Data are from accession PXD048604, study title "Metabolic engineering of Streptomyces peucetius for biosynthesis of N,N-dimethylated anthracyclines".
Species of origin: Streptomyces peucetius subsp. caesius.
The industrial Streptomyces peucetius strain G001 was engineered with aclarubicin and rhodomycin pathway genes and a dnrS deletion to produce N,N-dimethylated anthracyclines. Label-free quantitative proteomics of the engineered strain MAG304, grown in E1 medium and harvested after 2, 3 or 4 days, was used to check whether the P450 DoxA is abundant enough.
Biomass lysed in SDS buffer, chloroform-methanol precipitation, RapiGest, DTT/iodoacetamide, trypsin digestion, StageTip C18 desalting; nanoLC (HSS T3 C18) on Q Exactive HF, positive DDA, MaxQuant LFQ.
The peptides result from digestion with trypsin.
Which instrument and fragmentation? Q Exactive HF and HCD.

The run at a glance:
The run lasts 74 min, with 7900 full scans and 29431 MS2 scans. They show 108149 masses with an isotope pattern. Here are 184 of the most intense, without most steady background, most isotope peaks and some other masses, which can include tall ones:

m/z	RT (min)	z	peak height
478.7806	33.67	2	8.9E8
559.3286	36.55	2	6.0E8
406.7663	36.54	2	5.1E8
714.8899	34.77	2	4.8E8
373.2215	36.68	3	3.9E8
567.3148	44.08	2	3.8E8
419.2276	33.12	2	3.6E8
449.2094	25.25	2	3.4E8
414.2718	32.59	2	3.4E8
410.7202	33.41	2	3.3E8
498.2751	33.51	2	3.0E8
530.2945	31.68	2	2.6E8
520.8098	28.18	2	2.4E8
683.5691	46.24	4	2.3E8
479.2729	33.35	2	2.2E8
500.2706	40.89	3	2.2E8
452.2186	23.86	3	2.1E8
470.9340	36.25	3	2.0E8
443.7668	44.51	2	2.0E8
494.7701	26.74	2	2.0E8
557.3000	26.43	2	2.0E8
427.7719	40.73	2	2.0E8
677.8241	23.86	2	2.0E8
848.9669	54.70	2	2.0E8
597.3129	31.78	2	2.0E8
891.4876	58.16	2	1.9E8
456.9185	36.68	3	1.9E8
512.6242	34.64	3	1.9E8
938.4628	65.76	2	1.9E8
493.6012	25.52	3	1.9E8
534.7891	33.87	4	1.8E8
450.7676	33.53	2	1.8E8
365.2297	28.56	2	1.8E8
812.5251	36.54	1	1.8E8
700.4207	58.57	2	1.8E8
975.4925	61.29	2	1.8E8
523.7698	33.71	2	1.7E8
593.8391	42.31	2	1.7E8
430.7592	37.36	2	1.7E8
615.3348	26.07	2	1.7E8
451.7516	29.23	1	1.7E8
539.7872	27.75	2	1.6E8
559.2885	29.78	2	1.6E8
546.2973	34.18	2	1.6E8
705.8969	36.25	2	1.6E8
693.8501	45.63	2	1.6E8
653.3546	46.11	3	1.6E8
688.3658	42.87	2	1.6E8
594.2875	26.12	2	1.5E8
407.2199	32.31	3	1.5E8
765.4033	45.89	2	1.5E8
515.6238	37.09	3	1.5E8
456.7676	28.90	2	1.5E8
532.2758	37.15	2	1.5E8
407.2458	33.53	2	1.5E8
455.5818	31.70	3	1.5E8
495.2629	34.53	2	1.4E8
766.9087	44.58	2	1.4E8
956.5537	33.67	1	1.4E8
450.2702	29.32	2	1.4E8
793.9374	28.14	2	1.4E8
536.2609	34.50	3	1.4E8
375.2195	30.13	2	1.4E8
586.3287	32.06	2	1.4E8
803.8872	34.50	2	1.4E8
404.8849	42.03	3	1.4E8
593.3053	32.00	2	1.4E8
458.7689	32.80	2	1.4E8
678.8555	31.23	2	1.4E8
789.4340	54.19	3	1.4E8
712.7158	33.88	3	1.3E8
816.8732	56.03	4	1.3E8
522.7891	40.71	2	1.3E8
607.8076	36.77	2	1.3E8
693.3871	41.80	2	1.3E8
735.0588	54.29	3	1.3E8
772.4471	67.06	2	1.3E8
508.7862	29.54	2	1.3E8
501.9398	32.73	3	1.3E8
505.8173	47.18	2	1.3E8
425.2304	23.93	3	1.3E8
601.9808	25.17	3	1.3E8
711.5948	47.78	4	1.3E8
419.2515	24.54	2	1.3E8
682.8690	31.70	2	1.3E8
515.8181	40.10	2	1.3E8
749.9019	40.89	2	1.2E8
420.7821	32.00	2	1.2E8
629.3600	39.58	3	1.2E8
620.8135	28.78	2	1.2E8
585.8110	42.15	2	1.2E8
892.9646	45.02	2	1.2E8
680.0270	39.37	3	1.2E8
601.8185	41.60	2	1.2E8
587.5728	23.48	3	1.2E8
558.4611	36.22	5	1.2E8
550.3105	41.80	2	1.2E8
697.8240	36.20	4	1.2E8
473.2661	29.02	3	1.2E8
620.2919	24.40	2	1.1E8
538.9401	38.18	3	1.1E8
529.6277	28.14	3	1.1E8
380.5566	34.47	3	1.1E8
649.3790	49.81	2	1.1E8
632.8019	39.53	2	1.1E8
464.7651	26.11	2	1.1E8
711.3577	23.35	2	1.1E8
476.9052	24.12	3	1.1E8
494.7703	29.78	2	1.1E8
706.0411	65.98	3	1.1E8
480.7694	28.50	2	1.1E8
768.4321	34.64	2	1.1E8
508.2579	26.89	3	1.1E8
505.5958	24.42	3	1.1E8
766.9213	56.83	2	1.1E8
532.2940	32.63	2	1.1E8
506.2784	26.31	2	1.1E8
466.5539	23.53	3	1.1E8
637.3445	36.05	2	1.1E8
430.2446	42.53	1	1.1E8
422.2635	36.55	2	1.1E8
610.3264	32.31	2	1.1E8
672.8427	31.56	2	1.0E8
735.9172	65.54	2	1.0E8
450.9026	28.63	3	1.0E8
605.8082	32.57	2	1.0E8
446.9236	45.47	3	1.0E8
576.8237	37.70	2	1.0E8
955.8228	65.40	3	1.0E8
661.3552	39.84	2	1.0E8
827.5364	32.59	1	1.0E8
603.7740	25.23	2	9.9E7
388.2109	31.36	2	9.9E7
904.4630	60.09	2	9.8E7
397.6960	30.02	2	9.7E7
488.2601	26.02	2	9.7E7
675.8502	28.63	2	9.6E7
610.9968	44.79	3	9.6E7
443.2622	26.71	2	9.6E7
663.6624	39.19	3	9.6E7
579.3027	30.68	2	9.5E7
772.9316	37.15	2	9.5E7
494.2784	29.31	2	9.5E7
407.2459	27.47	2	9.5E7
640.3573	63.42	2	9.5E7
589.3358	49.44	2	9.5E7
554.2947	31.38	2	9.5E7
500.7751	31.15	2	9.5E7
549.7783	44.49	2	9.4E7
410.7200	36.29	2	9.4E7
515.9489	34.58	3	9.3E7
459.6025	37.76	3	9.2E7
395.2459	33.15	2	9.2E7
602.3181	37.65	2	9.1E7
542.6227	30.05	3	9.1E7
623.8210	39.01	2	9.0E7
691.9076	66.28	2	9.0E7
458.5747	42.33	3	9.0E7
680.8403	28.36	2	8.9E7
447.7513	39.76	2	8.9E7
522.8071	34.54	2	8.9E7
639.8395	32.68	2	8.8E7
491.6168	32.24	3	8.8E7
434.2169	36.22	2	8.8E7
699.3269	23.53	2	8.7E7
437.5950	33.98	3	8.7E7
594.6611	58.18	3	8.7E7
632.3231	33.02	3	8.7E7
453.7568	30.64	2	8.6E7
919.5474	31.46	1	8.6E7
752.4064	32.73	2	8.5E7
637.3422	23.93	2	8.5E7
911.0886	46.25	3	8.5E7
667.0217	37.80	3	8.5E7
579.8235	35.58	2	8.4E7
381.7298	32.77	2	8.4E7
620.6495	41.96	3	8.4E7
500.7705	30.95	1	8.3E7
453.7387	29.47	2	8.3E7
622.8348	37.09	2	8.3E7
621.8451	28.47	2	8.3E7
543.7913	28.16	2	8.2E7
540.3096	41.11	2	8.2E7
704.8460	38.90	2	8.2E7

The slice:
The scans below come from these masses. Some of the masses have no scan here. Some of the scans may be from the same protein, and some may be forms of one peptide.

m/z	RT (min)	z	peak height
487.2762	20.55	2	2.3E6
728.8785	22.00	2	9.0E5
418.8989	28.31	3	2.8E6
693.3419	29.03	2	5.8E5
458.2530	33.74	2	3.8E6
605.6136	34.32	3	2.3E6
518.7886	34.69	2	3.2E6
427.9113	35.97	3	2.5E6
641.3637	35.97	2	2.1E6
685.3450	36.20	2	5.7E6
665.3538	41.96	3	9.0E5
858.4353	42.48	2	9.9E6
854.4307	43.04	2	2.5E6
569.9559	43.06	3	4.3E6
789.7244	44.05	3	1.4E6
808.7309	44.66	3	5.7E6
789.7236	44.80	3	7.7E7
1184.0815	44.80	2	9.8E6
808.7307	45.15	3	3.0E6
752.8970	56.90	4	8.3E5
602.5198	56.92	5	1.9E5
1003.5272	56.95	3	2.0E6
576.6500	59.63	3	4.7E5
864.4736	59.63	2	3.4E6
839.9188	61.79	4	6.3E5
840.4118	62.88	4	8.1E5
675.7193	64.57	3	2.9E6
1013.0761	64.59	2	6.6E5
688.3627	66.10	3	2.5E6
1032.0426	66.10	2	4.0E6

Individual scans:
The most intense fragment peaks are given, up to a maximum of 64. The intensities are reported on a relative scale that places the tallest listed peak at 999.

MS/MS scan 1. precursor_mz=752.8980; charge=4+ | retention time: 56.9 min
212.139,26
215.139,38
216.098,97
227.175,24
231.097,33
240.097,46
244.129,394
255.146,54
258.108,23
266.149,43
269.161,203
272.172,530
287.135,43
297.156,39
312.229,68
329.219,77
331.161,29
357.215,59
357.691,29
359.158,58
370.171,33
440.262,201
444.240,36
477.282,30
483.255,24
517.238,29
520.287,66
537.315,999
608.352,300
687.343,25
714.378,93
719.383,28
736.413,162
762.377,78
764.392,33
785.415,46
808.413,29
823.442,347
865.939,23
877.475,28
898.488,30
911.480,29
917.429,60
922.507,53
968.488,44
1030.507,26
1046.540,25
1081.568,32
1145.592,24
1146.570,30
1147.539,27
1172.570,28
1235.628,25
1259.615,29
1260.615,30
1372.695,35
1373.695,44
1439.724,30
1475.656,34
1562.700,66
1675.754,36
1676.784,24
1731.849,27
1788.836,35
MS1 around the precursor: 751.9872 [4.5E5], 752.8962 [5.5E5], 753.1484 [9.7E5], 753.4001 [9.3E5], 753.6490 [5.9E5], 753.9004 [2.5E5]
Peak identities: 215.139 -> int. LT | 216.098 -> int. TN | 227.175 -> int. LI | 231.097 -> int. TE | 240.097 -> int. EQ-H2O | 244.129 -> b3 | 255.146 -> y2-NH3 | 258.108 -> int. EQ | 266.149 -> int. APP | 269.161 -> y5^2 | 272.172 -> y2 | 287.135 -> int. TNA | 297.156 -> int. QAP | 329.219 -> a4 | 357.215 -> b4 | 359.158 -> int. TEQ | 440.262 -> y4 | 483.255 -> b6-H2O | 520.287 -> y5-NH3 | 537.315 -> y5 | 608.352 -> y6 | 687.343 -> b8-H2O | 719.383 -> y7-NH3 | 736.413 -> y7 | 808.413 -> b17^2 | 823.442 -> y8 | 922.507 -> y9
Candidate peptides:
1) TAAISGFGFGGTNAHLILTEQVSQAPPAPR 90%

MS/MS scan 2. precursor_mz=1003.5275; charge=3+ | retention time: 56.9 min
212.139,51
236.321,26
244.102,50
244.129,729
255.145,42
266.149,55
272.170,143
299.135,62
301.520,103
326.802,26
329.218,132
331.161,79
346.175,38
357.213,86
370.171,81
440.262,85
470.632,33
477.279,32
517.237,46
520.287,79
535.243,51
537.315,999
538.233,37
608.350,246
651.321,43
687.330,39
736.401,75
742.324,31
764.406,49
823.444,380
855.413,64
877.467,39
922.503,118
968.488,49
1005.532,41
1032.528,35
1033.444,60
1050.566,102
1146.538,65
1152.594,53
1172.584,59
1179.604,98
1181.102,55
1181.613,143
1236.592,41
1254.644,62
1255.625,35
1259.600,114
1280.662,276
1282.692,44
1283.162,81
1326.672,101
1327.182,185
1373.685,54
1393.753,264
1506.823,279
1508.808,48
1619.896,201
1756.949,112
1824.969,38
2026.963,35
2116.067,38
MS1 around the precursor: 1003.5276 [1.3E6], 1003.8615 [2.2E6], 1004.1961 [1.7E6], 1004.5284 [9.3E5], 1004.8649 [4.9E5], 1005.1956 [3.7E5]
The same neutral mass as scan 1, in a different charge state and at about the same time. Shared peaks include that scan's b4, y2, y4, y5, y6, y7, y8 and y9.
Peak identities: 244.129 -> b3 | 255.145 -> y2-NH3 | 266.149 -> int. APP | 272.170 -> y2 | 329.218 -> a4 | 357.213 -> b4 | 440.262 -> y4 | 520.287 -> y5-NH3 | 537.315 -> y5 | 608.350 -> y6 | 736.401 -> y7 | 823.444 -> y8 | 922.503 -> y9 | 1050.566 -> y10 | 1152.594 -> y22^2 | 1172.584 -> y23-NH3^2 | 1179.604 -> y11 | 1181.102 -> y23^2 | 1181.613 -> y23^2 isotope | 1254.644 -> y24^2 | 1280.662 -> y12 | 1283.162 -> y25^2 | 1326.672 -> y26^2 | 1327.182 -> y26^2 isotope | 1393.753 -> y13 | 1506.823 -> y14 | 1619.896 -> y15 | 1756.949 -> y16
Candidate peptides:
1) TAAISGFGFGGTNAHLILTEQVSQAPPAPR 99%

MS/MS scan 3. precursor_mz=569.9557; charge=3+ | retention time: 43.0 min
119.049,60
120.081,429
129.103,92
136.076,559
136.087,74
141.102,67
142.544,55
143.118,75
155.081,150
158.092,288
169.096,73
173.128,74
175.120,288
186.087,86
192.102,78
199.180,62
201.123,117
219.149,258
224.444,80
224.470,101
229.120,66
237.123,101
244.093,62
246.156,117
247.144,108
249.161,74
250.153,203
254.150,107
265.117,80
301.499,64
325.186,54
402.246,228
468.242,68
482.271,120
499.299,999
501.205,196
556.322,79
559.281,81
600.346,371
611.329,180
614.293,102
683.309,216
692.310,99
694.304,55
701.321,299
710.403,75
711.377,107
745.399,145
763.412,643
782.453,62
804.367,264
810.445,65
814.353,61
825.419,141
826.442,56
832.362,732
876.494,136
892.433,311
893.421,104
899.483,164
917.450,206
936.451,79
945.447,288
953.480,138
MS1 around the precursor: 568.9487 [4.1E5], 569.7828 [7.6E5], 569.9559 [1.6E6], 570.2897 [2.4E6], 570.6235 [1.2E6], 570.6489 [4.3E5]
Peak identities: 136.076 -> imm Y | 155.081 -> int. PG | 158.092 -> y1-NH3 | 173.128 -> int. LS-CO | 175.120 -> y1 | 201.123 -> int. LS | 229.120 -> int. DL | 237.123 -> int. YT-CO | 246.156 -> y2 | 250.153 -> y5^2 | 254.150 -> int. PGV | 265.117 -> int. YT | 325.186 -> int. PGVA | 402.246 -> y4 | 482.271 -> y5-NH3 | 499.299 -> y5 | 501.205 -> b4 | 600.346 -> y6 | 614.293 -> b5 | 683.309 -> b6-H2O | 701.321 -> b6 | 745.399 -> y7-H2O | 763.412 -> y7 | 804.367 -> a7 | 814.353 -> b7-H2O | 832.362 -> b7 | 876.494 -> y8 | 917.450 -> a8 | 945.447 -> b8
Candidate peptides:
1) NRDDLSMIYTPGVAR 99%
Source protein: NAD-dependent malic enzyme (OGH68_13455, A0ABY6I8T8)

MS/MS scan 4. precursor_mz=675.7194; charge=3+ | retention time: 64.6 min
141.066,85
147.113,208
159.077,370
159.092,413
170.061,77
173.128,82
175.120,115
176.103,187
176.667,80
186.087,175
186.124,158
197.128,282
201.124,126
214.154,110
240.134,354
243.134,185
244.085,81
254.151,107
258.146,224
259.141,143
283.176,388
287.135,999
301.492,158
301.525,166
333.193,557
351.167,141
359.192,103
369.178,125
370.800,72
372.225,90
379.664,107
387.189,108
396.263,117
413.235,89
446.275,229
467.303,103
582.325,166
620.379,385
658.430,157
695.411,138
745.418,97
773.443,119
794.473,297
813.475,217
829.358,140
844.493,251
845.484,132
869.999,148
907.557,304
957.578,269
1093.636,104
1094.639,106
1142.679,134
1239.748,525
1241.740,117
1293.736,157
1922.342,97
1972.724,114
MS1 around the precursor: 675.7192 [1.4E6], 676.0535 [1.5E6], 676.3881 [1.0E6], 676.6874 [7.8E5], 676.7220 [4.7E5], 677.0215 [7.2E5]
Peak identities: 141.066 -> b2-H2O | 147.113 -> y1 | 159.077 -> b2 | 159.092 -> imm W | 173.128 -> int. SL-CO | 186.087 -> int. GQ | 186.124 -> int. GK | 201.124 -> int. SL | 240.134 -> int. IGS-H2O | 243.134 -> int. LE | 258.146 -> int. IGS | 259.141 -> a3 | 283.176 -> int. PGK | 287.135 -> b3 | 333.193 -> y2 | 387.189 -> int. GSLE | 396.263 -> int. PGKL | 446.275 -> y3 | 582.325 -> b12-H2O^2 | 620.379 -> y11^2 | 658.430 -> y5 | 813.475 -> y15^2 | 844.493 -> y7 | 957.578 -> y8 | 1239.748 -> y11
Candidate peptides:
1) TGQIGSLEPGKLADLVLWK 99%

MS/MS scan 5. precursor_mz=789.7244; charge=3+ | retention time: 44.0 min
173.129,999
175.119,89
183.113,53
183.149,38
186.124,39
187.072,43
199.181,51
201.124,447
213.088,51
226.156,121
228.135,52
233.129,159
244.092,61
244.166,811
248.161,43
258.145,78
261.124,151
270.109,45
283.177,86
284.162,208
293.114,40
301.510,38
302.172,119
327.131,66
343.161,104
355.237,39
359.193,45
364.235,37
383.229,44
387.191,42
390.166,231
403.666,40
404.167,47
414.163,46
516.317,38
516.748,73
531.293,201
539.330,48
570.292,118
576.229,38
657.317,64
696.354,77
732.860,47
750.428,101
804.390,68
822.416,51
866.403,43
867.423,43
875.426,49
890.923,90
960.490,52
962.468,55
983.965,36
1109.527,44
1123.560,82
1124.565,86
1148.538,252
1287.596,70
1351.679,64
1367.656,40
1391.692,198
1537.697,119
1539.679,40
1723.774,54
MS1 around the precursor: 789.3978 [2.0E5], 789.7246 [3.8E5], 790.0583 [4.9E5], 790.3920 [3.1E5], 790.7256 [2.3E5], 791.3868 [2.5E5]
Peak identities: 173.129 -> a2 | 183.113 -> b2-H2O | 186.124 -> int. GK | 187.072 -> int. GE | 201.124 -> b2 | 213.088 -> int. DP | 226.156 -> y2-H2O | 233.129 -> int. PY-CO | 244.166 -> y2 | 258.145 -> int. TVG | 261.124 -> int. PY | 283.177 -> int. PGK | 284.162 -> b3-H2O | 293.114 -> int. YE | 302.172 -> b3 | 327.131 -> int. PND | 359.193 -> y3 | 383.229 -> b4-H2O | 390.166 -> int. EPY | 414.163 -> int. SPND | 570.292 -> y5 | 657.317 -> y6 | 696.354 -> y13^2 | 804.390 -> y7 | 875.426 -> y8 | 962.468 -> y9 | 983.965 -> y18^2 | 1109.527 -> y10 | 1391.692 -> y13
Candidate peptides:
1) TVTVGEPYEPGKFSAFSPNDPK 99%
Likely co-fragmented peptide: VQDLYDESILQQK, charge 2, m/z 789.90; its peaks: 228.135 -> b2 | 343.161 -> b3 | 516.317 -> y4 | 1123.560 -> y9 | 1351.679 -> y11

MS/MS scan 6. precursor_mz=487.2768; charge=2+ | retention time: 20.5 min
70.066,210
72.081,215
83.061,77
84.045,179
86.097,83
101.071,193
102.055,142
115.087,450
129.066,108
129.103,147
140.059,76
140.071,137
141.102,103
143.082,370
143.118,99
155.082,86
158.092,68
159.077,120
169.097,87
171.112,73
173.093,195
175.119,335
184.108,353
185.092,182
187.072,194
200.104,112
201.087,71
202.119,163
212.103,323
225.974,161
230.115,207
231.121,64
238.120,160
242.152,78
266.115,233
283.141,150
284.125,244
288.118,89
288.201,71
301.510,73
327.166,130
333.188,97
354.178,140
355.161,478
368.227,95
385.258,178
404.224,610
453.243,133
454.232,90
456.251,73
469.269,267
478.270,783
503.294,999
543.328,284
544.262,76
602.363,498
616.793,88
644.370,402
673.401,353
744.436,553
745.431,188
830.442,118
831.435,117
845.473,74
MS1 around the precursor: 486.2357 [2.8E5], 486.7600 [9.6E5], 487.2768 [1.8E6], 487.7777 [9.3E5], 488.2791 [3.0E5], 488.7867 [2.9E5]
Peak identities: 72.081 -> imm V | 84.045 -> imm Q-NH3 | 101.071 -> a1 | 115.087 -> int. AA-CO | 143.082 -> int. AA | 143.118 -> int. AV-CO | 155.082 -> int. TA-H2O | 158.092 -> y1-NH3 | 159.077 -> int. TG | 171.112 -> int. AV | 173.093 -> int. TA | 175.119 -> y1 | 202.119 -> a2 | 212.103 -> b2-H2O | 230.115 -> b2 | 242.152 -> int. AAV | 283.141 -> b3-H2O | 284.125 -> b3-NH3 | 333.188 -> y3 | 354.178 -> b4-H2O | 355.161 -> b4-NH3 | 404.224 -> y4 | 453.243 -> b5-H2O | 454.232 -> b5-NH3 | 478.270 -> parent-H2O^2 | 503.294 -> y5 | 602.363 -> y6 | 673.401 -> y7 | 744.436 -> y8
Candidate peptides:
1) QTAAVVATGR 99%
Source protein: NAD-dependent malic enzyme (OGH68_13455, A0ABY6I8T8)

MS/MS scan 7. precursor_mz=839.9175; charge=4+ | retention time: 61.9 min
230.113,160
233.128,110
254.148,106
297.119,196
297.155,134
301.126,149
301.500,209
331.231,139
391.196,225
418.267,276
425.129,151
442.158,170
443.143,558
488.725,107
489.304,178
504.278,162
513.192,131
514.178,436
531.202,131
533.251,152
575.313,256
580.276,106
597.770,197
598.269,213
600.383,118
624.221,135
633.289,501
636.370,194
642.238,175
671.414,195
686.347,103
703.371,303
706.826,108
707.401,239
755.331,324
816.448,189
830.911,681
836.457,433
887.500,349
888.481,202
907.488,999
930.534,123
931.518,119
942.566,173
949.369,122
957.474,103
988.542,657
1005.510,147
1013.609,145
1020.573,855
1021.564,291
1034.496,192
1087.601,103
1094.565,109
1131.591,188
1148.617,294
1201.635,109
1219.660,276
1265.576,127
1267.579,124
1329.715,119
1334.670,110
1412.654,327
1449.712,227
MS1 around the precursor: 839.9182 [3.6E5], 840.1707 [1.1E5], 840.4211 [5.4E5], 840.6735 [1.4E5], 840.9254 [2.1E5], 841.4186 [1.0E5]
Peak identities: 230.113 -> int. TGA | 391.196 -> y3 | 488.725 -> b9-H2O^2 | 504.278 -> y4 | 533.251 -> b10^2 | 575.313 -> y5 | 597.770 -> b11^2 | 598.269 -> b11^2 isotope | 633.289 -> b12^2 | 686.347 -> y6-NH3 | 703.371 -> y6 | 706.826 -> b13^2 | 816.448 -> y7 | 887.500 -> y8 | 988.542 -> y9 | 1087.601 -> y10 | 1201.635 -> y11 | 1265.576 -> b12 | 1329.715 -> y13 | 1412.654 -> b13
Candidate peptides:
1) VMHSHFGPTAEAFPVFNGTGANVTALQALTDR 90%

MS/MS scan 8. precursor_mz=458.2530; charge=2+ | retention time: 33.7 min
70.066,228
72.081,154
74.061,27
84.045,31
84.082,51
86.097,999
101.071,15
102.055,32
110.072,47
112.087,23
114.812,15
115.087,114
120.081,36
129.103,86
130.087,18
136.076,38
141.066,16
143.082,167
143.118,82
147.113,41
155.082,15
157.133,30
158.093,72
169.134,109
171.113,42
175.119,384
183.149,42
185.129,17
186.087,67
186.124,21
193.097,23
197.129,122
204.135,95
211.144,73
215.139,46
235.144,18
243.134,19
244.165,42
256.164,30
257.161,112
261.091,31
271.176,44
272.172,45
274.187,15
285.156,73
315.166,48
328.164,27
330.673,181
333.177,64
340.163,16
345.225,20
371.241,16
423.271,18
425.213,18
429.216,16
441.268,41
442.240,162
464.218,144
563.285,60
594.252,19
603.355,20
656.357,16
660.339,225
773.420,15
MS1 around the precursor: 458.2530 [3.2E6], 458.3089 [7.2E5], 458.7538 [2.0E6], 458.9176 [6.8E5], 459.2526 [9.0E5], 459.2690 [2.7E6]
Peak identities: 70.066 -> imm P | 72.081 -> imm V | 84.045 -> imm E-H2O | 84.082 -> imm K-NH3 | 86.097 -> imm L/I | 102.055 -> imm E | 115.087 -> a2 | 129.103 -> y1-H2O | 130.087 -> y1-NH3 | 143.082 -> b2 | 147.113 -> y1 | 157.133 -> int. AL-CO | 169.134 -> int. PV-CO | 183.149 -> int. LP-CO | 185.129 -> int. AL | 186.124 -> y2-H2O | 197.129 -> int. PV | 204.135 -> y2 | 211.144 -> int. LP | 256.164 -> b3 | 261.091 -> int. ME | 315.166 -> y3-H2O | 330.673 -> y6^2 | 333.177 -> y3 | 464.218 -> y4 | 563.285 -> y5 | 660.339 -> y6 | 773.420 -> y7
Candidate peptides:
1) AALPVMEGK 99%
Source protein: NAD-dependent malic enzyme (OGH68_13455, A0ABY6I8T8)

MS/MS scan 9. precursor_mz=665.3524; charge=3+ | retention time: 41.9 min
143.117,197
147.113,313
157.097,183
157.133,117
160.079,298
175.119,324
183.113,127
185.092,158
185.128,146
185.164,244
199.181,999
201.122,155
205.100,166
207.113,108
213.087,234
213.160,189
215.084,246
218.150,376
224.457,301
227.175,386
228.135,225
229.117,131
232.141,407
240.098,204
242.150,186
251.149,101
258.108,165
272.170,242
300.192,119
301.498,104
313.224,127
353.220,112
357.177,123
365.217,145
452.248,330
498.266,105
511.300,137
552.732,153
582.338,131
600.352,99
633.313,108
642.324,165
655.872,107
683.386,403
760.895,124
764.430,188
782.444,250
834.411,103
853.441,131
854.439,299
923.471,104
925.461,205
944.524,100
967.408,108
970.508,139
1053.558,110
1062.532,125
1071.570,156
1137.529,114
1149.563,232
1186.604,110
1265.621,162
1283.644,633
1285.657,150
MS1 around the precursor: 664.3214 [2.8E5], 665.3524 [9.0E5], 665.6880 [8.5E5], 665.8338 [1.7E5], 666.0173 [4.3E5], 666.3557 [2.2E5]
Peak identities: 147.113 -> y1 | 199.181 -> a2 | 227.175 -> b2 | 228.135 -> int. AGV | 242.150 -> int. LAG | 300.192 -> y3-NH3 | 357.177 -> int. VEQ | 511.300 -> y5 | 582.338 -> y6 | 633.313 -> y13-H2O^2 | 642.324 -> y13^2 | 683.386 -> y7 | 764.430 -> y8-H2O | 782.444 -> y8 | 923.471 -> b9 | 970.508 -> y10 | 1053.558 -> y11-H2O | 1071.570 -> y11 | 1186.604 -> y12 | 1265.621 -> y13-H2O | 1283.644 -> y13
Candidate peptides:
1) LLAGVEQPDTGMVTAGHGLK 99%

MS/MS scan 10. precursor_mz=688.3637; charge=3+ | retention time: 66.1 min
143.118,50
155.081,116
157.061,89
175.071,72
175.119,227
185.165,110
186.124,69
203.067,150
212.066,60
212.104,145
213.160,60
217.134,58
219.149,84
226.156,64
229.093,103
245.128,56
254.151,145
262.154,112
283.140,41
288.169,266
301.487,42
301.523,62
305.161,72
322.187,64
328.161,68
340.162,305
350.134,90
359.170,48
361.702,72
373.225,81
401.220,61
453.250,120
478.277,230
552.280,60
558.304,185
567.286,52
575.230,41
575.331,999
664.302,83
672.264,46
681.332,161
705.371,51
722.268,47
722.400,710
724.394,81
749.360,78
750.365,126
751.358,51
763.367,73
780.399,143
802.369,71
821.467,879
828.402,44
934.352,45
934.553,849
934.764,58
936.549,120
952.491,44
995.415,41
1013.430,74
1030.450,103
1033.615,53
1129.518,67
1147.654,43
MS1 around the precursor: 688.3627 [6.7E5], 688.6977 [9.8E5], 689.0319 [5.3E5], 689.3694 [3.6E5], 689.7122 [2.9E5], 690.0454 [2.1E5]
Peak identities: 155.081 -> int. PG | 175.071 -> a2 | 175.119 -> y1 | 185.165 -> int. VL-CO | 203.067 -> b2 | 212.104 -> int. PN | 213.160 -> int. VL | 217.134 -> int. FP-CO | 229.093 -> int. NN | 245.128 -> int. FP | 254.151 -> int. PGV | 288.169 -> y5^2 | 305.161 -> y2-NH3 | 322.187 -> y2 | 328.161 -> int. NNV | 340.162 -> int. PNQ | 350.134 -> b3 | 359.170 -> int. FPN | 361.702 -> y6^2 | 401.220 -> int. VFPG | 478.277 -> y4 | 558.304 -> y5-NH3 | 567.286 -> int. PNQIN | 575.331 -> y5 | 672.264 -> b6-NH3 | 681.332 -> int. PNQINN | 705.371 -> y6-NH3 | 722.400 -> y6 | 802.369 -> b7 | 821.467 -> y7 | 934.553 -> y8 | 1013.430 -> b9-NH3 | 1030.450 -> b9 | 1033.615 -> y9 | 1129.518 -> b10 | 1147.654 -> y10
Candidate peptides:
1) SDFPNQINNVLVFPGVFR 99%
Source protein: NAD-dependent malic enzyme (OGH68_13455, A0ABY6I8T8)

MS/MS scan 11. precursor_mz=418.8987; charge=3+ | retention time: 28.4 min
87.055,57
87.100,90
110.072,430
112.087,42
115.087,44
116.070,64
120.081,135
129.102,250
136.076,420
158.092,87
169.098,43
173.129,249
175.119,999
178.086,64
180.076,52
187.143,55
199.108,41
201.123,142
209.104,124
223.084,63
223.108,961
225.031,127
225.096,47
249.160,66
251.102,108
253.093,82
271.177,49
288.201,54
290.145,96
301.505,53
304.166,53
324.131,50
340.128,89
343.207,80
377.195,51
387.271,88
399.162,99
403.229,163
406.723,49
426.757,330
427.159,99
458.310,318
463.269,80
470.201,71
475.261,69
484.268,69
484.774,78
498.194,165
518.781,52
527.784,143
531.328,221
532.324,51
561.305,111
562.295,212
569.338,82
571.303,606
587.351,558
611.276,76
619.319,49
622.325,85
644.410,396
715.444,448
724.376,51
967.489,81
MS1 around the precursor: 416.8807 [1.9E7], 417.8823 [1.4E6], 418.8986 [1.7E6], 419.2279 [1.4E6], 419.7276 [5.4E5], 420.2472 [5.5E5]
Peak identities: 110.072 -> imm H | 112.087 -> imm R-NH3 | 158.092 -> y1-NH3 | 173.129 -> a2 | 175.119 -> y1 | 201.123 -> b2 | 209.104 -> int. HA | 225.096 -> int. DH-CO | 253.093 -> int. DH | 290.145 -> y2 | 324.131 -> int. DHA | 403.229 -> y3 | 426.757 -> y7^2 | 427.159 -> int. SSDH | 475.261 -> y8-H2O^2 | 484.268 -> y8^2 | 484.774 -> y8^2 isotope | 518.781 -> y9-H2O^2 | 527.784 -> y9^2 | 531.328 -> y4 | 562.295 -> y10-H2O^2 | 571.303 -> y10^2 | 611.276 -> b6 | 644.410 -> y5 | 715.444 -> y6
Candidate peptides:
1) ISSDHALKLDR 99%

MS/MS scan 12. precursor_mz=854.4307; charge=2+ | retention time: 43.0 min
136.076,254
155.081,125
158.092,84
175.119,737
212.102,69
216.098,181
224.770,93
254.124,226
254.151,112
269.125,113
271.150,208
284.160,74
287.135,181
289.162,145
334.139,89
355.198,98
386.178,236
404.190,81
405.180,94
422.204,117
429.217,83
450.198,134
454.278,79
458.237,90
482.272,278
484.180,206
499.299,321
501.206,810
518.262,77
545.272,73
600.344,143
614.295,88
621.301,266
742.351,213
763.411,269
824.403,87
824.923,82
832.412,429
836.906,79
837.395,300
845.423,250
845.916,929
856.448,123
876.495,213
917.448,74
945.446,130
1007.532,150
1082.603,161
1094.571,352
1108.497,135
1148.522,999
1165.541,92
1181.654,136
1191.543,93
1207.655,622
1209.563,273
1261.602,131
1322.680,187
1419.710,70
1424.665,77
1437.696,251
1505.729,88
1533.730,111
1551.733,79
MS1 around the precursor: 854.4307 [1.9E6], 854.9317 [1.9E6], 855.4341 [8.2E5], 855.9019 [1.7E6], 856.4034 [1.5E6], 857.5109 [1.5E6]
Same neutral mass as scan 3, in a different charge state and at about the same time. Recurring here: that scan's b4, b5, b8, y1, y5, y6, y7 and y8.
Peak identities: 136.076 -> imm Y | 155.081 -> int. PG | 158.092 -> y1-NH3 | 175.119 -> y1 | 254.124 -> b2-NH3 | 254.151 -> int. PGV | 271.150 -> b2 | 355.198 -> int. TPGV | 386.178 -> b3 | 482.272 -> y5-NH3 | 484.180 -> b4-NH3 | 499.299 -> y5 | 501.206 -> b4 | 600.344 -> y6 | 614.295 -> b5 | 763.411 -> y7 | 845.423 -> parent-H2O^2 | 845.916 -> parent-NH3^2 | 876.495 -> y8 | 917.448 -> a8 | 945.446 -> b8 | 1007.532 -> y9 | 1094.571 -> y10 | 1108.497 -> b9 | 1191.543 -> b10-H2O | 1207.655 -> y11 | 1209.563 -> b10 | 1322.680 -> y12 | 1419.710 -> y13-H2O | 1437.696 -> y13 | 1533.730 -> b14
Candidate peptides:
1) NRDDLSMIYTPGVAR 99%
Source protein: NAD-dependent malic enzyme (OGH68_13455, A0ABY6I8T8)

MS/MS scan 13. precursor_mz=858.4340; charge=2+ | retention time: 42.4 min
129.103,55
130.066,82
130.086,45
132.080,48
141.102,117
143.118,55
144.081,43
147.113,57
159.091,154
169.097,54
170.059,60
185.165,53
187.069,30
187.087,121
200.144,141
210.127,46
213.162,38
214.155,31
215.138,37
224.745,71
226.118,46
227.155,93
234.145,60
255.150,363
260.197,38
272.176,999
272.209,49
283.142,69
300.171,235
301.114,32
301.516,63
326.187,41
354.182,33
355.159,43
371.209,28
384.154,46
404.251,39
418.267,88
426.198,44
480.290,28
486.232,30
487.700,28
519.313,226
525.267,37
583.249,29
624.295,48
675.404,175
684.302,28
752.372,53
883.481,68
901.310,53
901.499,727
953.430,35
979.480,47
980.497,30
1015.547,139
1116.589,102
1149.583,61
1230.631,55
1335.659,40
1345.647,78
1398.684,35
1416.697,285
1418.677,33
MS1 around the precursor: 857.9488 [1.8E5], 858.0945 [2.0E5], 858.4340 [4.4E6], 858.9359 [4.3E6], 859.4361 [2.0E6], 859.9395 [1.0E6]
Peak identities: 129.103 -> y1-H2O | 130.086 -> y1-NH3 | 147.113 -> y1 | 159.091 -> imm W | 187.069 -> int. AD | 215.138 -> int. TL | 260.197 -> y2 | 272.176 -> a2 | 300.171 -> b2 | 301.114 -> int. ADN | 371.209 -> b3 | 418.267 -> y4 | 486.232 -> b4 | 519.313 -> y5 | 583.249 -> b5-NH3 | 675.404 -> y7 | 684.302 -> b6-NH3 | 883.481 -> y9-H2O | 901.499 -> y9 | 1015.547 -> y10 | 1116.589 -> y11 | 1230.631 -> y12 | 1398.684 -> y14-H2O | 1416.697 -> y14
Candidate peptides:
1) WIADNTNPEGVTGTLK 99%
Source protein: NAD-dependent malic enzyme (OGH68_13455, A0ABY6I8T8)
Likely co-fragmented peptide: VLPAGEAVDQNAFAVSK, charge 2, m/z 858.45; its peaks: 213.162 -> b2 | 234.145 -> y2 | 404.251 -> y4 | 979.480 -> y9 | 1149.583 -> y11 | 1335.659 -> y13

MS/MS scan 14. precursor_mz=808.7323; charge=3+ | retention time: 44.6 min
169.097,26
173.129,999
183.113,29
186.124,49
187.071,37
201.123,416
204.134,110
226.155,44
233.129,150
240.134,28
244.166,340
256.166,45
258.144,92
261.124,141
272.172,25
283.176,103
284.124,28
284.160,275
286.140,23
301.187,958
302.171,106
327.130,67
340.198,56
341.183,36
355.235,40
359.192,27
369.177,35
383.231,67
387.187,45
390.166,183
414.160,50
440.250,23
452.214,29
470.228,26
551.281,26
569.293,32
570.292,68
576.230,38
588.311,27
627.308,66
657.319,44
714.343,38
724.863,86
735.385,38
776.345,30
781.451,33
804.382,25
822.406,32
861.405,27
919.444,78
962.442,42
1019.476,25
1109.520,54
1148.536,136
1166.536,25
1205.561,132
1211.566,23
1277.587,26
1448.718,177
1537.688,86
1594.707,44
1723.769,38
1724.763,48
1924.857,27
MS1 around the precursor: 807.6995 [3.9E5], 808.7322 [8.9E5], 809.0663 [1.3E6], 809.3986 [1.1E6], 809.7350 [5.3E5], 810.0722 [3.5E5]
Peak identities: 173.129 -> a2 | 183.113 -> b2-H2O | 187.071 -> int. GE | 201.123 -> b2 | 226.155 -> y2-H2O | 233.129 -> int. PY-CO | 240.134 -> int. TVG-H2O | 244.166 -> y2 | 258.144 -> int. TVG | 261.124 -> int. PY | 284.124 -> int. GEP | 284.160 -> b3-H2O | 286.140 -> int. VGE | 302.171 -> b3 | 327.130 -> int. PND | 340.198 -> int. PGK[Carbamidomethyl] | 341.183 -> y3-H2O | 359.192 -> y3 | 383.231 -> b4-H2O | 387.187 -> int. TVGE | 390.166 -> int. EPY | 414.160 -> int. SPND | 440.250 -> b5-H2O | 569.293 -> b6-H2O | 570.292 -> y5 | 657.319 -> y6 | 724.863 -> y13^2 | 804.382 -> y7 | 919.444 -> y16^2 | 1109.520 -> y10 | 1448.718 -> y13
Candidate peptides:
1) TVTVGEPYEPGK[Carbamidomethyl]FSAFSPNDPK 35%
2) TVTVGEPYEPGKFSAFSPNDPK[Carbamidomethyl] 30%
3) something else 35%
Same sequence; the site is what is uncertain.

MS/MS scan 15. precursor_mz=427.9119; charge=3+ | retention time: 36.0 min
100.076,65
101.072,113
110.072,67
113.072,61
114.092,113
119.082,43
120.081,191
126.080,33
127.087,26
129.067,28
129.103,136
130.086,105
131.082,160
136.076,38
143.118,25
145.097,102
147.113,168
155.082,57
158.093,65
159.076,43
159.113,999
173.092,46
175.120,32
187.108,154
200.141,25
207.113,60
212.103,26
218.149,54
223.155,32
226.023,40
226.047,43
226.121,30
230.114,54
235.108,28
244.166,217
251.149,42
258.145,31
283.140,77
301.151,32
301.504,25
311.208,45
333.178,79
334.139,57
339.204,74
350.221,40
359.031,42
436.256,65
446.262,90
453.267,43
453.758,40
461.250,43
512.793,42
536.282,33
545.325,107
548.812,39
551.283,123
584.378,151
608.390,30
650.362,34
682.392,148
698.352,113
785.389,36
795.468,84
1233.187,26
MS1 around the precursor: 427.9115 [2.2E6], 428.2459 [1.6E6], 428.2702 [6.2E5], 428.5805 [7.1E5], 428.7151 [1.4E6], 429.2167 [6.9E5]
Peak identities: 101.072 -> imm Q | 110.072 -> imm H | 129.103 -> y1-H2O | 130.086 -> y1-NH3 | 145.097 -> int. AT-CO | 147.113 -> y1 | 155.082 -> int. AT-H2O | 159.113 -> a2 | 173.092 -> int. AT | 187.108 -> b2 | 212.103 -> int. TQ-H2O | 223.155 -> int. LH-CO | 230.114 -> int. TQ | 251.149 -> int. LH | 258.145 -> b3 | 283.140 -> int. ATQ-H2O | 301.151 -> int. ATQ | 333.178 -> y3 | 350.221 -> int. LHV | 446.262 -> y4 | 453.267 -> y8-H2O^2 | 453.758 -> y8-NH3^2 | 512.793 -> y9^2 | 545.325 -> y5 | 682.392 -> y6 | 795.468 -> y7
Candidate peptides:
1) SVATQLHVLGEK 99%
Source protein: Methyltransferase (OGH68_09165, A0ABY6I3S8)

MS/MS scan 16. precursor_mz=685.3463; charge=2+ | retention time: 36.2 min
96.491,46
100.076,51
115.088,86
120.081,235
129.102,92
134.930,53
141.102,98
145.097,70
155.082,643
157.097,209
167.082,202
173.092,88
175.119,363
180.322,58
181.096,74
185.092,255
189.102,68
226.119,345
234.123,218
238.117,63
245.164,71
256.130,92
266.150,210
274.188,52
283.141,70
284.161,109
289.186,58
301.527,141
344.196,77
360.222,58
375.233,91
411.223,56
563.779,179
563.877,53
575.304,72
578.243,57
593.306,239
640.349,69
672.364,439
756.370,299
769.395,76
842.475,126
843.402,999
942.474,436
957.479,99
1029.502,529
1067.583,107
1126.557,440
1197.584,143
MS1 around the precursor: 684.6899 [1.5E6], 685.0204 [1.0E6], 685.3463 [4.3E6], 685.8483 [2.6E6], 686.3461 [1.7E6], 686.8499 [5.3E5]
Peak identities: 145.097 -> a2 | 155.082 -> b2-H2O | 157.097 -> int. PS-CO | 167.082 -> int. PS-H2O | 173.092 -> b2 | 175.119 -> y1 | 185.092 -> int. PS | 226.119 -> b3-H2O | 238.117 -> int. APS-H2O | 256.130 -> int. APS | 266.150 -> int. PSV-H2O | 274.188 -> y2 | 284.161 -> int. PSV | 375.233 -> y3 | 563.779 -> y10^2 | 575.304 -> y5-H2O | 593.306 -> y5 | 756.370 -> y6 | 843.402 -> y7 | 942.474 -> y8 | 1029.502 -> y9 | 1126.557 -> y10 | 1197.584 -> y11
Candidate peptides:
1) ATAPSVSYSMTVR 99%
Source protein: NAD-dependent malic enzyme (OGH68_13455, A0ABY6I8T8)

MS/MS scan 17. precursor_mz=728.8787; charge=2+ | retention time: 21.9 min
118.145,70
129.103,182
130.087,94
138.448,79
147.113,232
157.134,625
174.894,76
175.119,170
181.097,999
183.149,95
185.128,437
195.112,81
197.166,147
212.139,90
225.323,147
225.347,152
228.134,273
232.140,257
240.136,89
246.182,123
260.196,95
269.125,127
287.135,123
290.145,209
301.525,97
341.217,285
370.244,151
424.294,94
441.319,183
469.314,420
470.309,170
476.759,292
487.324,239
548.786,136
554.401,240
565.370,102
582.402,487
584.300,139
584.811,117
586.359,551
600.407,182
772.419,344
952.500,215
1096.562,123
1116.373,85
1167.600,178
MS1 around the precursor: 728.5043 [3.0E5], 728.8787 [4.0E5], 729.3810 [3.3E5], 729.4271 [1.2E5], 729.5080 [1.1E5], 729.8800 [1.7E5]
Peak identities: no assignments
Candidate peptides: none found

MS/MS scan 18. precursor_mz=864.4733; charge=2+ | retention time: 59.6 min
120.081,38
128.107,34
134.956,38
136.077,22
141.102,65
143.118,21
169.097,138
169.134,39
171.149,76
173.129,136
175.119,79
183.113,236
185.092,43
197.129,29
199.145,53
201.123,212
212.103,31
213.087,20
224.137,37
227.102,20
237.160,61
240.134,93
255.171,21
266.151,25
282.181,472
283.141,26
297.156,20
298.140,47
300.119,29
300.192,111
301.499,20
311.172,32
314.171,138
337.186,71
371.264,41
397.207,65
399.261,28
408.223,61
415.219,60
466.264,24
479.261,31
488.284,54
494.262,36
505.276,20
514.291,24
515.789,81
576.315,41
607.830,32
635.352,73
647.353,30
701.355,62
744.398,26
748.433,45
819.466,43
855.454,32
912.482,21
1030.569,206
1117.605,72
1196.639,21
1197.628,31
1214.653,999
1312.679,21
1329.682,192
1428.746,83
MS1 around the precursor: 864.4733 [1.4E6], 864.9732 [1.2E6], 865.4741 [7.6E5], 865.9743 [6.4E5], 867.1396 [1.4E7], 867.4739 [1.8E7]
Peak identities: 120.081 -> imm F | 171.149 -> int. VV-CO | 173.129 -> a2 | 175.119 -> y1 | 183.113 -> b2-H2O | 185.092 -> int. PS | 199.145 -> int. VV | 201.123 -> b2 | 212.103 -> int. PN | 213.087 -> int. DP | 282.181 -> b3-H2O | 283.141 -> int. PNA | 300.119 -> int. DPS | 300.192 -> b3 | 314.171 -> int. VVD | 371.264 -> a4 | 399.261 -> b4 | 415.219 -> int. TVVD | 488.284 -> y4 | 514.291 -> b5 | 515.789 -> y9^2 | 607.830 -> y11^2 | 635.352 -> y5 | 748.433 -> y6 | 819.466 -> y7 | 1030.569 -> y9 | 1117.605 -> y10 | 1196.639 -> y11-H2O | 1197.628 -> y11-NH3 | 1214.653 -> y11 | 1329.682 -> y12 | 1428.746 -> y13
Candidate peptides:
1) VTVVDPSPNALFALER 99%
Source protein: Methyltransferase (OGH68_09165, A0ABY6I3S8)

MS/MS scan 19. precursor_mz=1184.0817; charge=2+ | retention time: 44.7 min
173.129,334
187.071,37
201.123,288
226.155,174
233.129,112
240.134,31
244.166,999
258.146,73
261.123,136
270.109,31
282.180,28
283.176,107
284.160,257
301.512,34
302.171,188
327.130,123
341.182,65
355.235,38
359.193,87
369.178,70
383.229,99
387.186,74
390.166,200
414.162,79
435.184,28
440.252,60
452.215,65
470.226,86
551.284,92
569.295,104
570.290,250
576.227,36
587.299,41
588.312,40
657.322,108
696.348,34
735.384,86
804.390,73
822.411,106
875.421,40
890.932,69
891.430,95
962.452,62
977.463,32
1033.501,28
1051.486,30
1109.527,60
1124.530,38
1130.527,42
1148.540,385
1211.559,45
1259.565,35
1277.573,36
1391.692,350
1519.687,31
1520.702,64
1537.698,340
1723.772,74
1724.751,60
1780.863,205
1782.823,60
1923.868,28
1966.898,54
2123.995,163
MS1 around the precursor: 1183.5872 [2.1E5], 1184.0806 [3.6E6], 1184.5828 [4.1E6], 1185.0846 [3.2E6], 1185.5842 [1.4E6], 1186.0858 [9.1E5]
The same neutral mass as scan 5, in a different charge state. Shared peaks include that scan's y5, y6, y7, y8, y9, y10, y13 and y13^2.
Peak identities: 173.129 -> a2 | 187.071 -> int. GE | 201.123 -> b2 | 226.155 -> y2-H2O | 233.129 -> int. PY-CO | 240.134 -> int. TVG-H2O | 244.166 -> y2 | 258.146 -> int. TVG | 261.123 -> int. PY | 283.176 -> int. PGK | 284.160 -> b3-H2O | 302.171 -> b3 | 327.130 -> int. PND | 341.182 -> y3-H2O | 359.193 -> y3 | 383.229 -> b4-H2O | 387.186 -> int. TVGE | 390.166 -> int. EPY | 414.162 -> int. SPND | 440.252 -> b5-H2O | 569.295 -> b6-H2O | 570.290 -> y5 | 587.299 -> b6 | 588.312 -> int. PGKFSA | 657.322 -> y6 | 696.348 -> y13^2 | 804.390 -> y7 | 875.421 -> y8 | 890.932 -> y16^2 | 891.430 -> y16^2 isotope | 962.452 -> y9 | 1033.501 -> y19^2 | 1109.527 -> y10 | 1130.527 -> b11 | 1391.692 -> y13 | 1780.863 -> y16 | 1966.898 -> y18 | 2123.995 -> b20
Candidate peptides:
1) TVTVGEPYEPGKFSAFSPNDPK 99%

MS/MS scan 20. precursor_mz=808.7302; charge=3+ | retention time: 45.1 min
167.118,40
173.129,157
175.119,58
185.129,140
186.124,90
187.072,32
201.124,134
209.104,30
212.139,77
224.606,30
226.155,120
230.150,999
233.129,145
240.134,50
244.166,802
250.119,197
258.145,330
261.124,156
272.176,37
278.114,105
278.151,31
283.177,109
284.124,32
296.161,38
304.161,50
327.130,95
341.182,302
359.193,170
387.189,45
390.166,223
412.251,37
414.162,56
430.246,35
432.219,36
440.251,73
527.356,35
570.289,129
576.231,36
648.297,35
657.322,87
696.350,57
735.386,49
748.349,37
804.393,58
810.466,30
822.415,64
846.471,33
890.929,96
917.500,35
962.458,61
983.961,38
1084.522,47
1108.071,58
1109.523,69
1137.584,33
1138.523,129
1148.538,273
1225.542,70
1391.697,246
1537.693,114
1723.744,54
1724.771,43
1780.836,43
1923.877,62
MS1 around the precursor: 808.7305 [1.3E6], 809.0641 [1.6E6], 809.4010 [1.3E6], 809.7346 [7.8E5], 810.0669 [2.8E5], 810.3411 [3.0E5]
Compared with scan 5, this peptide measures about 57.02 Da heavier. The peaks in common include scan 5's y5, y6, y7, y9, y10, y13, y13^2 and y18^2. Shifted by that mass: scan 5's b2 to 258.145, b3 to 359.193.
Peak identities: 173.129 -> int. VT-CO | 186.124 -> int. GK | 187.072 -> int. GE | 201.124 -> int. VT | 226.155 -> y2-H2O | 230.150 -> a2 | 233.129 -> int. PY-CO | 240.134 -> b2-H2O | 244.166 -> y2 | 258.145 -> b2 | 261.124 -> int. PY | 283.177 -> int. PGK | 284.124 -> int. GEP | 327.130 -> int. PND | 341.182 -> b3-H2O | 359.193 -> b3 | 387.189 -> int. TVGE | 390.166 -> int. EPY | 414.162 -> int. SPND | 430.246 -> int. PGKF | 440.251 -> b4-H2O | 570.289 -> y5 | 657.322 -> y6 | 696.350 -> y13^2 | 804.393 -> y7 | 890.929 -> y16^2 | 962.458 -> y9 | 983.961 -> y18^2 | 1109.523 -> y10 | 1391.697 -> y13 | 1780.836 -> y16
Candidate peptides:
1) [Carbamidomethyl]-TVTVGEPYEPGKFSAFSPNDPK 70%
2) something else 30%

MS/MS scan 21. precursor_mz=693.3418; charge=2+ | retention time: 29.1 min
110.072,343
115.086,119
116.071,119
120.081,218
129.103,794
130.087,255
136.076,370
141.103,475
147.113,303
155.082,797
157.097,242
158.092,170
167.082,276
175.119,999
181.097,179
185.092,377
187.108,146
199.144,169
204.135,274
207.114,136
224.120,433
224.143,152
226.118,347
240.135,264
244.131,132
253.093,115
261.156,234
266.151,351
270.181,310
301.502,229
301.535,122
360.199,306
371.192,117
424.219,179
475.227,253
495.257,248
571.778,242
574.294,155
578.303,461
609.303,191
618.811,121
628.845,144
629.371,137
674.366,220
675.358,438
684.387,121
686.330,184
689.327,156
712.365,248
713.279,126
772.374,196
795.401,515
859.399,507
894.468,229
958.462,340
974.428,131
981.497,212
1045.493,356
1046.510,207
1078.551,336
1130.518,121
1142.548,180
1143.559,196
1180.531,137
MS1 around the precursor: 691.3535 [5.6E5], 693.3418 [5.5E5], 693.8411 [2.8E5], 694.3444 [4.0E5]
Against scan 16, the neutral mass is about 15.99 Da heavier. Recurring here: scan 16's y1. Moved by the same mass: that scan's y5 to 609.303, y6 to 772.374, y7 to 859.399, y8 to 958.462, y9 to 1045.493.
Peak identities: 136.076 -> imm Y | 155.082 -> b2-H2O | 158.092 -> y1-NH3 | 175.119 -> y1 | 226.118 -> b3-H2O | 244.131 -> b3 | 371.192 -> int. PSVS | 571.778 -> y10^2 | 609.303 -> y5 | 772.374 -> y6 | 795.401 -> y7-CH4SO | 859.399 -> y7 | 894.468 -> y8-CH4SO | 958.462 -> y8 | 981.497 -> y9-CH4SO | 1045.493 -> y9 | 1078.551 -> y10-CH4SO | 1142.548 -> y10 | 1143.559 -> y10 isotope
Candidate peptides:
1) ATAPSVSYSM[Oxidation]TVR 99%
Source protein: NAD-dependent malic enzyme (OGH68_13455, A0ABY6I8T8)

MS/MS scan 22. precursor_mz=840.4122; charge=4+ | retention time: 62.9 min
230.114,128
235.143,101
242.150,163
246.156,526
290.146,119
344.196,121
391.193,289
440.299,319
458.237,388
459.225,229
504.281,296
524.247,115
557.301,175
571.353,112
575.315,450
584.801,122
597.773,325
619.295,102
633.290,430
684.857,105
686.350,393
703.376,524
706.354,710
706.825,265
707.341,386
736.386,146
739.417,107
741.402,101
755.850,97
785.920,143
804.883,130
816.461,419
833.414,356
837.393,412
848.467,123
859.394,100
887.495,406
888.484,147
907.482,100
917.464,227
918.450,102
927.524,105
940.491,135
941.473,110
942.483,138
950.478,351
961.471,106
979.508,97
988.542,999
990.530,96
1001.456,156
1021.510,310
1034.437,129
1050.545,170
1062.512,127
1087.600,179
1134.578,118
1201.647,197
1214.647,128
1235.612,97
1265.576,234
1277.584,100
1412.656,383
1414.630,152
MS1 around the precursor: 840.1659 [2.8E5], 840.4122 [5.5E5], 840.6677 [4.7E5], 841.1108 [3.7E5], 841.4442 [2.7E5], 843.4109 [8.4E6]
Peak identities: 230.114 -> int. TGA | 242.150 -> int. LQ | 290.146 -> y2 | 344.196 -> int. FPV | 391.193 -> y3 | 459.225 -> int. PVFN[Deamidated] | 504.281 -> y4 | 524.247 -> b10-H2O^2 | 557.301 -> y5-H2O | 575.315 -> y5 | 597.773 -> b11^2 | 633.290 -> b12^2 | 686.350 -> y6-NH3 | 703.376 -> y6 | 706.825 -> b13^2 | 804.883 -> b15^2 | 816.461 -> y7 | 887.495 -> y8 | 988.542 -> y9 | 1087.600 -> y10 | 1201.647 -> y11 | 1265.576 -> b12 | 1412.656 -> b13
Candidate peptides:
1) VMHSHFGPTAEAFPVFN[Deamidated]GTGANVTALQALTDR as its M+1 isotope 85%
2) something else 15%

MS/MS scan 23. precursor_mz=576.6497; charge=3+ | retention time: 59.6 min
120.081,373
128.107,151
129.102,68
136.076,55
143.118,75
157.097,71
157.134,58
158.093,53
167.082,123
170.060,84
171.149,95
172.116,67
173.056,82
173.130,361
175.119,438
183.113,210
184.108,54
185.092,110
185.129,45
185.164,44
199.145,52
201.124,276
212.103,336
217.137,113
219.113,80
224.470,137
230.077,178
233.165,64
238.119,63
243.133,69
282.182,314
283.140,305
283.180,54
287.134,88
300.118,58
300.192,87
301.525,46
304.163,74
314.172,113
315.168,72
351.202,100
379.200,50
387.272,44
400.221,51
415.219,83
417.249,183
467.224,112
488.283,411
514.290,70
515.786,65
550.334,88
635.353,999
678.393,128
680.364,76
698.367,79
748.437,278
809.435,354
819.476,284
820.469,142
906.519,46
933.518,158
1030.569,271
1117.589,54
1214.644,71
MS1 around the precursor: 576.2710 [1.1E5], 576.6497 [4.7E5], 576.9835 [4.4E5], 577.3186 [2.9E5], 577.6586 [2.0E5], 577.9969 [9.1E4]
The same neutral mass as scan 18, in a different charge state and at about the same time. Recurring here: scan 18's y4, y5, y6, y7, y9, y9^2, y10 and y11.
Peak identities: 120.081 -> imm F | 157.097 -> int. PS-CO | 157.134 -> int. AL-CO | 158.093 -> y1-NH3 | 167.082 -> int. PS-H2O | 171.149 -> int. VV-CO | 173.130 -> a2 | 175.119 -> y1 | 183.113 -> b2-H2O | 184.108 -> int. PN-CO | 185.092 -> int. PS | 185.129 -> int. AL | 199.145 -> int. VV | 201.124 -> b2 | 212.103 -> int. PN | 219.113 -> int. FA | 243.133 -> int. LE | 282.182 -> b3-H2O | 283.140 -> int. PNA | 287.134 -> y2-NH3 | 300.118 -> int. DPS | 300.192 -> b3 | 304.163 -> y2 | 314.172 -> int. VVD | 400.221 -> y3-NH3 | 415.219 -> int. TVVD | 417.249 -> y3 | 467.224 -> int. PSPNA | 488.283 -> y4 | 514.290 -> b5 | 515.786 -> y9^2 | 635.353 -> y5 | 680.364 -> b7-H2O | 698.367 -> b7 | 748.437 -> y6 | 819.476 -> y7 | 933.518 -> y8 | 1030.569 -> y9 | 1117.589 -> y10 | 1214.644 -> y11
Candidate peptides:
1) VTVVDPSPNALFALER 99%
Source protein: Methyltransferase (OGH68_09165, A0ABY6I3S8)

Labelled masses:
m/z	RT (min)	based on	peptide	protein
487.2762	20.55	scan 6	QTAAVVATGR	NAD-dependent malic enzyme (A0ABY6I8T8)
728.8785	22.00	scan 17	unassigned	-
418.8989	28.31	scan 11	ISSDHALKLDR	-
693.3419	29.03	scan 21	ATAPSVSYSM[Oxidation]TVR	NAD-dependent malic enzyme (A0ABY6I8T8)
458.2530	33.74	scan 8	AALPVMEGK	NAD-dependent malic enzyme (A0ABY6I8T8)
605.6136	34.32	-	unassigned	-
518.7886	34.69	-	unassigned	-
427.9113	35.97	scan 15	SVATQLHVLGEK	Methyltransferase (A0ABY6I3S8)
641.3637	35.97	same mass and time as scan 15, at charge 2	SVATQLHVLGEK	Methyltransferase (A0ABY6I3S8)
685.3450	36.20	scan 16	ATAPSVSYSMTVR	NAD-dependent malic enzyme (A0ABY6I8T8)
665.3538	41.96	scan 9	LLAGVEQPDTGMVTAGHGLK	-
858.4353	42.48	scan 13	WIADNTNPEGVTGTLK	NAD-dependent malic enzyme (A0ABY6I8T8)
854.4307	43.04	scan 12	NRDDLSMIYTPGVAR	NAD-dependent malic enzyme (A0ABY6I8T8)
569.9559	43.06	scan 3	NRDDLSMIYTPGVAR	NAD-dependent malic enzyme (A0ABY6I8T8)
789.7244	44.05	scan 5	TVTVGEPYEPGKFSAFSPNDPK	-
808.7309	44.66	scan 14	TVTVGEPYEPGK[Carbamidomethyl]FSAFSPNDPK (only a guess)	-
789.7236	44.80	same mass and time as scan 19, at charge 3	TVTVGEPYEPGKFSAFSPNDPK	-
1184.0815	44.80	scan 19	TVTVGEPYEPGKFSAFSPNDPK	-
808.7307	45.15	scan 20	[Carbamidomethyl]-TVTVGEPYEPGKFSAFSPNDPK (uncertain)	-
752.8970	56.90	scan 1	TAAISGFGFGGTNAHLILTEQVSQAPPAPR	-
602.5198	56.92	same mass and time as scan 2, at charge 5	TAAISGFGFGGTNAHLILTEQVSQAPPAPR	-
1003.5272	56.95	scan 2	TAAISGFGFGGTNAHLILTEQVSQAPPAPR	-
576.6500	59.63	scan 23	VTVVDPSPNALFALER	Methyltransferase (A0ABY6I3S8)
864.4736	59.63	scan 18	VTVVDPSPNALFALER	Methyltransferase (A0ABY6I3S8)
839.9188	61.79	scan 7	VMHSHFGPTAEAFPVFNGTGANVTALQALTDR	-
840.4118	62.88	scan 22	VMHSHFGPTAEAFPVFN[Deamidated]GTGANVTALQALTDR as its M+1 isotope	-
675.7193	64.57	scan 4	TGQIGSLEPGKLADLVLWK	-
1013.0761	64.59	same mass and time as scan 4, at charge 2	TGQIGSLEPGKLADLVLWK	-
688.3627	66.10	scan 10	SDFPNQINNVLVFPGVFR	NAD-dependent malic enzyme (A0ABY6I8T8)
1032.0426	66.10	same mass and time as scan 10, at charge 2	SDFPNQINNVLVFPGVFR	NAD-dependent malic enzyme (A0ABY6I8T8)

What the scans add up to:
- Scans 3, 6, 8, 10, 12, 13, 16 and 21: 6 peptides of NAD-dependent malic enzyme (OGH68_13455, A0ABY6I8T8). These scans cover residues 2-14, 106-120, 161-169, 316-331 and 380-407 of its 477 residues.
- Scans 15, 18 and 23: 2 peptides of Methyltransferase (OGH68_09165, A0ABY6I3S8). These scans cover residues 68-83 and 248-259 of its 261 residues.